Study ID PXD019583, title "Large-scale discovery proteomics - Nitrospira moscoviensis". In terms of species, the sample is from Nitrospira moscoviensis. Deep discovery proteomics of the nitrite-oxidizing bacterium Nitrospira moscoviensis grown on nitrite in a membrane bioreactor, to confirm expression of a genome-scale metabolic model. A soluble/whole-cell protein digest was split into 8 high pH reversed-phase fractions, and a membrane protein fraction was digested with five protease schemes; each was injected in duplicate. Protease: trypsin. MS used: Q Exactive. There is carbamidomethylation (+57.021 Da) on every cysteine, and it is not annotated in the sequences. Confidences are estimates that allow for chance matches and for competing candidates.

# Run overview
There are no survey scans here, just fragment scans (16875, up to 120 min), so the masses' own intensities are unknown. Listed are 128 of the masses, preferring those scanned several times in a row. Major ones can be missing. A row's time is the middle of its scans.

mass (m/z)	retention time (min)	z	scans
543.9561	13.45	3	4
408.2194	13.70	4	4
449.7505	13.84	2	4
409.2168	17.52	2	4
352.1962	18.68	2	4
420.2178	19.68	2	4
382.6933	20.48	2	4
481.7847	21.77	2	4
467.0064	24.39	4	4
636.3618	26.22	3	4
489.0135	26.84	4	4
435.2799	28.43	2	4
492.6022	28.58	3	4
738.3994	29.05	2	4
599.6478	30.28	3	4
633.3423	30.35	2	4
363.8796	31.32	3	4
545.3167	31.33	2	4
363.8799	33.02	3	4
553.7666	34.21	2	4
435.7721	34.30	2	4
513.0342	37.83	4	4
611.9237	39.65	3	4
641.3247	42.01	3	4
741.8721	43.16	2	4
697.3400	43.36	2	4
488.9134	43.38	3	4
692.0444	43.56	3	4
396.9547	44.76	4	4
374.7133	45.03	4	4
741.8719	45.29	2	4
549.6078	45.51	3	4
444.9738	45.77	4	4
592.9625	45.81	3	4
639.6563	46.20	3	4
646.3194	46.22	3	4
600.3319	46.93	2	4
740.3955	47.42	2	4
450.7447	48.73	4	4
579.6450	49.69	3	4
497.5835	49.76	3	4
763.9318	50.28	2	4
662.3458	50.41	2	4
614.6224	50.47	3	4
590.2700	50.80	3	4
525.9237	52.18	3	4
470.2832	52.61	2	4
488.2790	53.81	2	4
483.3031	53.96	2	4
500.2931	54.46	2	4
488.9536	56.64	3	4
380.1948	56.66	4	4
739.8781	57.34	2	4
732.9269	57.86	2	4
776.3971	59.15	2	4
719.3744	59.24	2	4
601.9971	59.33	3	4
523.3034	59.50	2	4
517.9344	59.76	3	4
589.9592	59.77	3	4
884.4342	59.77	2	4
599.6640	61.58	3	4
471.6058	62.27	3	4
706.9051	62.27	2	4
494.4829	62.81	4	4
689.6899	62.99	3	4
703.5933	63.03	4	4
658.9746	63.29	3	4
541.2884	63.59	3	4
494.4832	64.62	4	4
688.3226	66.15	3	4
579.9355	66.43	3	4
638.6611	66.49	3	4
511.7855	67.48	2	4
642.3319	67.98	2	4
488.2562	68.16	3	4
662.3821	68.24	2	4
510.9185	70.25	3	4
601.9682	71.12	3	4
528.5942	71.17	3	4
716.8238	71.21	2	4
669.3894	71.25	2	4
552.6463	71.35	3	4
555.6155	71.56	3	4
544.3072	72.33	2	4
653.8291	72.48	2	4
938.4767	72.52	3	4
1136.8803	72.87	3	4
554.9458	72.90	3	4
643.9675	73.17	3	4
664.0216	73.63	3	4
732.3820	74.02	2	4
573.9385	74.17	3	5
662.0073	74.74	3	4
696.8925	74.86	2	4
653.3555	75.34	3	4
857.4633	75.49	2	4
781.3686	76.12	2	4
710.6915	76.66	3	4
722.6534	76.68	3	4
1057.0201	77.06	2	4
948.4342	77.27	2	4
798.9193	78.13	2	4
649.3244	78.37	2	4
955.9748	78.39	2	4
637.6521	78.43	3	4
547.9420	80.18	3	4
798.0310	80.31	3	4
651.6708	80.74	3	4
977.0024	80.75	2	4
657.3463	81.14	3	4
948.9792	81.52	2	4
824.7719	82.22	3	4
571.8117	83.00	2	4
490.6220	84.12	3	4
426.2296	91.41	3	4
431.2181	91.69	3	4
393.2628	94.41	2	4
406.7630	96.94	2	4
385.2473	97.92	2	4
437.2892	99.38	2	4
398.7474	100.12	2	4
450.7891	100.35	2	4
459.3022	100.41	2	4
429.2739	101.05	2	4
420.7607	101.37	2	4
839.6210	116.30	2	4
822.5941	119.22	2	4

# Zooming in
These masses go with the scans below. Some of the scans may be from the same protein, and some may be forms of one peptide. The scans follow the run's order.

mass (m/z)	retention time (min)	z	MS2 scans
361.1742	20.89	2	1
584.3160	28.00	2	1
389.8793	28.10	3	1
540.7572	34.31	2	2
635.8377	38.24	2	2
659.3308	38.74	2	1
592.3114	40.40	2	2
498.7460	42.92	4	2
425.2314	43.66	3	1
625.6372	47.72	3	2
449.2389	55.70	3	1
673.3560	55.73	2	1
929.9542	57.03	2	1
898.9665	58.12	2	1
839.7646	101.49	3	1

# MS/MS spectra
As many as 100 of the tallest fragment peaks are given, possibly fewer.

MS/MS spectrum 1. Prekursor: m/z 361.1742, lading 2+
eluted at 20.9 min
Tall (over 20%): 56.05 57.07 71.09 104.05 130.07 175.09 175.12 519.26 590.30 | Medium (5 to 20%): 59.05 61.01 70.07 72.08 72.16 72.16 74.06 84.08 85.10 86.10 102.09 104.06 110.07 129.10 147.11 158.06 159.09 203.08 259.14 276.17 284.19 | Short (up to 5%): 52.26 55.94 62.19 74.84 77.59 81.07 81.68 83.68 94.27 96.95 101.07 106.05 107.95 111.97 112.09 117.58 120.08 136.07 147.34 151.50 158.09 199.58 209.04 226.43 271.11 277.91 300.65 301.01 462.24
ID: not identified

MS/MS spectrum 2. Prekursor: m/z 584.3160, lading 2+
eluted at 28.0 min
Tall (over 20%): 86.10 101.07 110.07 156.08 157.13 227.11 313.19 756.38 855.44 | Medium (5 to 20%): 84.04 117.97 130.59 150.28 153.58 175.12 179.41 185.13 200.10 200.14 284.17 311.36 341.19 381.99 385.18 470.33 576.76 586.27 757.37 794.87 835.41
ID: LAQVGLGGMGHK
Confidence: 99%
Annotation: y2 = 284.17 | y3 = 341.19 | y6 = 586.27 | y8 = 756.38 | y9 = 855.44 | b2 = 185.13 | b3 = 313.19 | a2 = 157.13 | internal AQ = 200.10 | imm Q-NH3 = 84.04 | imm L/I = 86.10 | imm Q = 101.07 | imm H = 110.07

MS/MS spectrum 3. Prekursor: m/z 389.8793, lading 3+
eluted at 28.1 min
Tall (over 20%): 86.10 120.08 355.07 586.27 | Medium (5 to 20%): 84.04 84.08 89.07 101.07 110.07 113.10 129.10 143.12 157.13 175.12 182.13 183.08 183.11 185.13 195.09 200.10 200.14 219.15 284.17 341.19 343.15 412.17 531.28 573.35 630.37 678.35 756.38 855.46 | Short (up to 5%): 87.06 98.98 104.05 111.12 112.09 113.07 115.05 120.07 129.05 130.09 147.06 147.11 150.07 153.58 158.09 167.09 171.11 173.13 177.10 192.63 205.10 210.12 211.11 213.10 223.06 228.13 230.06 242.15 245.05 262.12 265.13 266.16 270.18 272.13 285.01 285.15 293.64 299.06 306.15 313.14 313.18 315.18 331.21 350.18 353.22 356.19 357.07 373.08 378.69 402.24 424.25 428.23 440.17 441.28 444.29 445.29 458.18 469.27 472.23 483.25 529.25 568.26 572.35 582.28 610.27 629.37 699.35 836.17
Same neutral mass as scan 2, at another charge and at about the same time. Recurring here: scan 2's b2, b3, y2, y3, y6 and y8.
ID: LAQVGLGGMGHK
Confidence: 99%
Annotation: y1 = 147.11 | y2 = 284.17 | y3 = 341.19 | y4 = 472.23 | y5 = 529.25 | y5²⁺ = 265.13 | y6 = 586.27 | y6²⁺ = 293.64 | y7 = 699.35 | y7²⁺ = 350.18 | y8 = 756.38 | y8²⁺ = 378.69 | y9²⁺ = 428.23 | b2 = 185.13 | b3 = 313.18 | b5 = 469.27 | y1-H2O = 129.10 | y1-NH3 = 130.09 | y2-H2O = 266.16 | a2 = 157.13 | a5 = 441.28 | internal GLG = 228.13 | internal VGL = 270.18 | internal QVG = 285.15 | internal AQVG = 356.19 | imm Q-NH3 = 84.04 | imm K-NH3 = 84.08 | imm L/I = 86.10 | imm Q = 101.07 | imm M = 104.05 | imm H = 110.07
Probable second peptide in the scan: FGGAIVGR (2+), giving y1 = 175.12 | b2 = 205.10 | b3 = 262.12 | y3 = 331.21 | y4 = 444.29 | y6 = 572.35 | y7 = 629.37

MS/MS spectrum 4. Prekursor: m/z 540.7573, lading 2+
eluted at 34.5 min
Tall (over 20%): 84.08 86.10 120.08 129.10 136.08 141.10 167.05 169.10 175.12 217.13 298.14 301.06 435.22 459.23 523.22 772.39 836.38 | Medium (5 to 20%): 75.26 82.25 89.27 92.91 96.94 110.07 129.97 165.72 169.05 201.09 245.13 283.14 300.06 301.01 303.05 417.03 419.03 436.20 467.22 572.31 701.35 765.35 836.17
ID: FPAELSGGM[+15.9949]R
Confidence: 99%
Annotation: y1 = 175.12 | y4 = 436.20 | y5 = 523.22 | y7 = 765.35 | y8 = 836.38 | y9²⁺ = 467.22 | b2 = 245.13 | y5-CH4SO = 459.23 | y6-CH4SO = 572.31 | y7-CH4SO = 701.35 | y8-CH4SO = 772.39 | y9-CH4SO²⁺ = 435.22 | a2 = 217.13 | internal PAE = 298.14 | imm L/I = 86.10 | imm F = 120.08

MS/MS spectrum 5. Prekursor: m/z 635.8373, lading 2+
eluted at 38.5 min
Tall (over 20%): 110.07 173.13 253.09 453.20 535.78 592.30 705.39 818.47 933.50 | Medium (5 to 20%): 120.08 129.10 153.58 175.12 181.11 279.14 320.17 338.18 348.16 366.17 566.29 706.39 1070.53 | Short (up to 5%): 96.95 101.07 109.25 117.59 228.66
ID: SIHDLITSTQR
Confidence: 99%
Annotation: y1 = 175.12 | y5 = 592.30 | y6 = 705.39 | y7 = 818.47 | y8 = 933.50 | y9²⁺ = 535.78 | b3 = 338.18 | b4 = 453.20 | b5 = 566.29 | b3-H2O = 320.17 | a2 = 173.13 | internal HD = 253.09 | internal IHD = 366.17 | imm Q = 101.07 | imm H = 110.07

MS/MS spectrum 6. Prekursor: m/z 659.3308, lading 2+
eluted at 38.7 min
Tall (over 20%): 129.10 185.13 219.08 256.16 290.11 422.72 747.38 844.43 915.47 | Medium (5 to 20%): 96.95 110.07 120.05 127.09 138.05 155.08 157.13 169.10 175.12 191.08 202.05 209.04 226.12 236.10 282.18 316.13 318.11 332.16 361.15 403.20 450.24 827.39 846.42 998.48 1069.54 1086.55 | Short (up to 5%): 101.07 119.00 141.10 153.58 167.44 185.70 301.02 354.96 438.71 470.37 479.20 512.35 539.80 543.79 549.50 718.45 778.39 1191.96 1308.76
ID: IAAM[+15.9949]APPAEFQR
Confidence: 99%
Annotation: y1 = 175.12 | y3 = 450.24 | y6 = 747.38 | y7 = 844.43 | y7²⁺ = 422.72 | y8 = 915.47 | b2 = 185.13 | b3 = 256.16 | b4 = 403.20 | y7-NH3 = 827.39 | y10-CH4SO = 1069.54 | a2 = 157.13 | internal AP-CO = 141.10 | internal AP = 169.10 | internal AM[+15.9949]-CO = 191.08 | internal AM[+15.9949] = 219.08 | internal AAM[+15.9949] = 290.11 | internal M[+15.9949]AP = 316.13 | internal AAM[+15.9949]A = 361.15 | imm Q = 101.07

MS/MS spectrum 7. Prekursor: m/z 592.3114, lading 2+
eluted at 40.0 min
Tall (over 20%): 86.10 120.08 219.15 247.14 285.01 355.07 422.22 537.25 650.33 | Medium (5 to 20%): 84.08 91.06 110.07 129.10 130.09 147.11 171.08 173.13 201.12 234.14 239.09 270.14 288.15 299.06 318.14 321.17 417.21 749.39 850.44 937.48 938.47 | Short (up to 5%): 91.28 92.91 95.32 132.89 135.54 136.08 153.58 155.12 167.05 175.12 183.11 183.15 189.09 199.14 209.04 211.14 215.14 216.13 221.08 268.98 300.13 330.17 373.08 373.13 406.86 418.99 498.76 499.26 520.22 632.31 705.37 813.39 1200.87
ID: VFSTVIN[+0.9840]TSSK
Confidence: 99%
Annotation: y1 = 147.11 | y2 = 234.14 | y3 = 321.17 | y4 = 422.22 | y5 = 537.25 | y6 = 650.33 | y7 = 749.39 | y8 = 850.44 | y9 = 937.48 | b2 = 247.14 | y1-H2O = 129.10 | y1-NH3 = 130.09 | y2-H2O = 216.13 | y5-NH3 = 520.22 | b4-H2O = 417.21 | a2 = 219.15 | internal ST-H2O = 171.08 | internal TV-CO = 173.13 | internal TV-H2O = 183.11 | internal ST = 189.09 | internal TV = 201.12 | internal STV-H2O = 270.14 | internal STV = 288.15 | imm K-NH3 = 84.08 | imm L/I = 86.10 | imm F = 120.08

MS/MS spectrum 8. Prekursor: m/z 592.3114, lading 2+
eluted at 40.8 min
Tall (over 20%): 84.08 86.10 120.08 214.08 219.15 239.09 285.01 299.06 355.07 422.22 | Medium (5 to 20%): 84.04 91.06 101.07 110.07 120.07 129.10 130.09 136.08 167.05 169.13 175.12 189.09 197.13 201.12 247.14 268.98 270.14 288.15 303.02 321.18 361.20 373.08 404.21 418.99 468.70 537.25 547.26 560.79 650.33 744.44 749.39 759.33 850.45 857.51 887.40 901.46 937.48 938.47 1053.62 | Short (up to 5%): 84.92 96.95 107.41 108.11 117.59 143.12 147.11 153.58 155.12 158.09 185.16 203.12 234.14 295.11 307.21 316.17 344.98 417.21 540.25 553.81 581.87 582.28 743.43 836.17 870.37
The same precursor as scan 7. Recurring here: scan 7's y2, y3, y4, y5, y6, y7, y8 and y9.
ID: VFSTVIN[+0.9840]TSSK
Confidence: 99%
Annotation: y1 = 147.11 | y2 = 234.14 | y3 = 321.18 | y4 = 422.22 | y5 = 537.25 | y6 = 650.33 | y7 = 749.39 | y8 = 850.45 | y9 = 937.48 | b2 = 247.14 | y1-H2O = 129.10 | y1-NH3 = 130.09 | y4-H2O = 404.21 | b3-H2O = 316.17 | b4-H2O = 417.21 | a2 = 219.15 | internal STV-H2O = 270.14 | internal STV = 288.15 | imm K-NH3 = 84.08 | imm L/I = 86.10 | imm F = 120.08

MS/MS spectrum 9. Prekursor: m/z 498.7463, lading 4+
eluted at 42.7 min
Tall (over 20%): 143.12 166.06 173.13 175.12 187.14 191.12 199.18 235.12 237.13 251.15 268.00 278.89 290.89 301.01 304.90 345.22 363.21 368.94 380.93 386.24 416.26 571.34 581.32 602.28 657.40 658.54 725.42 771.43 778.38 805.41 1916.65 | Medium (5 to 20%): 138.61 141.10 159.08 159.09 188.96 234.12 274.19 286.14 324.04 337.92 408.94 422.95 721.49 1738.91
ID: VHTSWVNPHEPYEAAVR
Confidence: 90%
Annotation: y1 = 175.12 | y2 = 274.19 | y3 = 345.22 | y4 = 416.26 | y7 = 805.41 | b2 = 237.13 | imm W = 159.09

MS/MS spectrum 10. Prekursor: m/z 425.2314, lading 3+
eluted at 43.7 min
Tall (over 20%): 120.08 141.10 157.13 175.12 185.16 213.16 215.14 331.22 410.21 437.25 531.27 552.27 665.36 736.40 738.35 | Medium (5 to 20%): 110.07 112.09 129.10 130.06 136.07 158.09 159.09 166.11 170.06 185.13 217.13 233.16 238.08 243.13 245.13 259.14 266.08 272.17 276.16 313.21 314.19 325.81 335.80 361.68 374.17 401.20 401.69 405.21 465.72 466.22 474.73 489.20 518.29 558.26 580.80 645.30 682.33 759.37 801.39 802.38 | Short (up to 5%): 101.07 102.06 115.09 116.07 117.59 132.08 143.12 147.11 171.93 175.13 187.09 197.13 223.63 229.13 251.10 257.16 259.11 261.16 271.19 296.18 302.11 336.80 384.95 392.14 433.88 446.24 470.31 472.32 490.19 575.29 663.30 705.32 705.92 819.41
ID: IVIEPFEDRR
Confidence: 99%
Annotation: y1 = 175.12 | y2 = 331.22 | y2²⁺ = 166.11 | y3 = 446.24 | y3²⁺ = 223.63 | y4 = 575.29 | y5²⁺ = 361.68 | y6 = 819.41 | y6²⁺ = 410.21 | y7²⁺ = 474.73 | y8²⁺ = 531.27 | y9²⁺ = 580.80 | b2 = 213.16 | y1-NH3 = 158.09 | y2-H2O = 313.21 | y2-NH3 = 314.19 | y4-NH3 = 558.26 | y5-NH3 = 705.32 | y6-H2O = 801.39 | y6-NH3 = 802.38 | y6-H2O²⁺ = 401.20 | y6-NH3²⁺ = 401.69 | y7-H2O²⁺ = 465.72 | y7-NH3²⁺ = 466.22 | a2 = 185.16 | internal IE-CO = 215.14 | internal PF-CO = 217.13 | internal IE = 243.13 | internal PF = 245.13 | internal EPF = 374.17 | internal FED = 392.14 | internal PFED = 489.20 | internal PFEDR = 645.30 | imm E = 102.06 | imm R-NH3 = 112.09 | imm F = 120.08

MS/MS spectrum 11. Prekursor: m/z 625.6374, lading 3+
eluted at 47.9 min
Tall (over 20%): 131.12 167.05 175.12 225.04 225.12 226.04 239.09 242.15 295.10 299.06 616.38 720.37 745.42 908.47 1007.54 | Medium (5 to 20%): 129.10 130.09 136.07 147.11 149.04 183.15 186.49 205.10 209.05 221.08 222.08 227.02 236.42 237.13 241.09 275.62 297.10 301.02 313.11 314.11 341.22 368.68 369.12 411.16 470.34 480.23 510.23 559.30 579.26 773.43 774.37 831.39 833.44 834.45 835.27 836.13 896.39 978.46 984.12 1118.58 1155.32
ID: VHTGDPLIFGSTAEQM[+15.9949]R
Confidence: 90%
Annotation: y1 = 175.12 | y4 = 579.26 | b2 = 237.13 | b5 = 510.23 | b7 = 720.37 | b8 = 833.44 | y7-CH4SO = 774.37 | y8-CH4SO = 831.39 | y9-CH4SO = 978.46

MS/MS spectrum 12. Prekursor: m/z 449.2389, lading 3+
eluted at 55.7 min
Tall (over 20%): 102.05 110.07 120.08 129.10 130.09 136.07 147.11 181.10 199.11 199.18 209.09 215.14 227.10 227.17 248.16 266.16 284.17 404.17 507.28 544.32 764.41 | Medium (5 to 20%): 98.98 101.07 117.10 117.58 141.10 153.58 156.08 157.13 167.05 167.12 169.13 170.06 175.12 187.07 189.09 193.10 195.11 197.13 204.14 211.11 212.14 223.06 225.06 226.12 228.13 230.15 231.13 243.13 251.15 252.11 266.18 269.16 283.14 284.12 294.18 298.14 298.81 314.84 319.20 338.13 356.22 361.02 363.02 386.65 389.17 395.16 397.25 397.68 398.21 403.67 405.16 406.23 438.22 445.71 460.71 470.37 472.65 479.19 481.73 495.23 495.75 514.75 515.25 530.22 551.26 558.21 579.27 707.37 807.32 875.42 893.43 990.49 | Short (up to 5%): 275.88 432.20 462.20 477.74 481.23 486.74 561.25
ID: IIEPEGYFLHK
Confidence: 99%
Annotation: y1 = 147.11 | y2 = 284.17 | y3 = 397.25 | y4 = 544.32 | y5 = 707.37 | y6 = 764.41 | y7 = 893.43 | y8 = 990.49 | y8²⁺ = 495.75 | b2 = 227.17 | b3 = 356.22 | y1-H2O = 129.10 | y1-NH3 = 130.09 | y2-H2O = 266.16 | y7-H2O²⁺ = 438.22 | y9-H2O²⁺ = 551.26 | a2 = 199.18 | internal PEG = 284.12 | internal FLH = 398.21 | imm E = 102.05 | imm H = 110.07 | imm F = 120.08 | imm Y = 136.07

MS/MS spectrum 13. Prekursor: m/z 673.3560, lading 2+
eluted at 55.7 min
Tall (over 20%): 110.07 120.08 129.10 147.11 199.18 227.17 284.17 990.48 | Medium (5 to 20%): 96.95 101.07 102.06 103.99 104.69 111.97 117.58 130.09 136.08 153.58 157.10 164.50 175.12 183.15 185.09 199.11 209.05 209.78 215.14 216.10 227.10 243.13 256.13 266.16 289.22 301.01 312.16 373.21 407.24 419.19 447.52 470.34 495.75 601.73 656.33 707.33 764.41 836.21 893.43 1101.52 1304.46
Same neutral mass as scan 12, at another charge and at about the same time. The peaks in common include scan 12's b2, y1, y2, y6 and y8²⁺.
ID: IIEPEGYFLHK
Confidence: 99%
Annotation: y1 = 147.11 | y2 = 284.17 | y6 = 764.41 | y8²⁺ = 495.75 | b2 = 227.17 | y1-H2O = 129.10 | y1-NH3 = 130.09 | y2-H2O = 266.16 | y9-H2O = 1101.52 | a2 = 199.18 | internal EP-CO = 199.11 | internal IE-CO = 215.14 | internal EP = 227.10 | internal IE = 243.13 | internal PEGYFL = 707.33 | imm E = 102.06 | imm H = 110.07 | imm F = 120.08 | imm Y = 136.08

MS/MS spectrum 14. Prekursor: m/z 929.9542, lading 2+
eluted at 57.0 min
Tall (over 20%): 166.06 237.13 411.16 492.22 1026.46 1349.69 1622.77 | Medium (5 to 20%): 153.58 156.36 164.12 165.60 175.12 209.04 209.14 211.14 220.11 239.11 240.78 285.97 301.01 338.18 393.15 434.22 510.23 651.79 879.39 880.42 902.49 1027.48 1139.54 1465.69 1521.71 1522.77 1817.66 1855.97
Compared with scan 11, the neutral mass is about 16.00 Da lighter. The peaks in common include that scan's b2, b5 and y1.
ID: VHTGDPLIFGSTAEQMR
Confidence: 99%
Annotation: y1 = 175.12 | y3 = 434.22 | y8 = 879.39 | y9 = 1026.46 | y10 = 1139.54 | y12 = 1349.69 | y14 = 1521.71 | y15 = 1622.77 | y16²⁺ = 880.42 | b2 = 237.13 | b3 = 338.18 | b5 = 510.23 | b5-H2O = 492.22 | a2 = 209.14 | internal PL = 211.14 | internal HT = 239.11 | internal HTGD = 411.16

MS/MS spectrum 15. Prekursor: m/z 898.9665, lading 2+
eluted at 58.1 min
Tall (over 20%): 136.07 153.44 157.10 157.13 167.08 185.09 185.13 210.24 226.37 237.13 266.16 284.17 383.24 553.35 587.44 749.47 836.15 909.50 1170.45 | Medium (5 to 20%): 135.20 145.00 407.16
ID: ALLPSYGADCPVAVVHK
Confidence: 90%
Annotation: y2 = 284.17 | y3 = 383.24 | y5 = 553.35 | y7 = 749.47 | y8 = 909.50 | b2 = 185.13 | y2-H2O = 266.16 | a2 = 157.13 | internal PS-CO = 157.10 | internal PS-H2O = 167.08 | internal PS = 185.09 | internal VH = 237.13 | internal YGAD = 407.16 | imm Y = 136.07

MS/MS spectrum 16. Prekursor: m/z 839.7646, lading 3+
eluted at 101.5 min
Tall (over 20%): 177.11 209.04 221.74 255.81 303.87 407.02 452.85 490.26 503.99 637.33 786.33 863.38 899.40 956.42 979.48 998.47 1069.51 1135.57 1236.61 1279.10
ID: VAPAGSATDADIVITGVVQDFSANAK
Confidence: 90%
Annotation: y5 = 490.26 | y6 = 637.33 | y9 = 979.48 | y11 = 1135.57 | y12 = 1236.61 | b11 = 956.42 | b12 = 1069.51 | y8-NH3 = 863.38

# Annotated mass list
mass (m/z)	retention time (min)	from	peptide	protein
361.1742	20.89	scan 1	unlabelled	-
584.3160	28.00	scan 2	LAQVGLGGMGHK	yrbF
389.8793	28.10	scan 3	LAQVGLGGMGHK	yrbF
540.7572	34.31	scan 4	FPAELSGGM[+15.9949]R	yrbF
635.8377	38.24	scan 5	SIHDLITSTQR	yrbF
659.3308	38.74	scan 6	IAAM[+15.9949]APPAEFQR	yrbF
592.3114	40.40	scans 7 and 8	VFSTVIN[+0.9840]TSSK	Lipoprotein (A0A0K2G7W4)
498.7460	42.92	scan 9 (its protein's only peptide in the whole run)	VHTSWVNPHEPYEAAVR	Malto-oligosyltrehalose synthase (A0A0K2GH20) (rests on one peptide)
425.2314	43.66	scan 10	IVIEPFEDRR	Lipoprotein (A0A0K2G7W4)
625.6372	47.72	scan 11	VHTGDPLIFGSTAEQM[+15.9949]R	cobM
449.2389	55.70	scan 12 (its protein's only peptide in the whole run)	IIEPEGYFLHK	Glycoside hydrolase 15-related protein (A0A0K2GIA9) (rests on one peptide)
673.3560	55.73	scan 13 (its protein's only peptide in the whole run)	IIEPEGYFLHK	Glycoside hydrolase 15-related protein (A0A0K2GIA9) (rests on one peptide)
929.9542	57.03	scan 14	VHTGDPLIFGSTAEQMR	cobM
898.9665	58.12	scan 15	ALLPSYGADCPVAVVHK	cobM
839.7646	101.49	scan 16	VAPAGSATDADIVITGVVQDFSANAK	Lipoprotein (A0A0K2G7W4)

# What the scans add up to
- Scans 2, 3, 4, 5 and 6: 4 peptides of Toluene transporter subunit: ATP-binding component of ABC superfamily (yrbF, A0A0K2G874). These scans cover residues 122-143, 175-185 and 216-227 of its 252 residues.
- Scans 7, 8, 10 and 16: 3 peptides of Lipoprotein (NITMOv2_0584, A0A0K2G7W4). These scans cover residues 49-58, 110-135 and 138-148 of its 212 residues.
- Scans 11, 14 and 15: 2 peptides of Precorrin-4 C(11)-methyltransferase (cobM, A0A0K2GAQ3). These scans cover residues 79-95 and 175-191 of its 263 residues.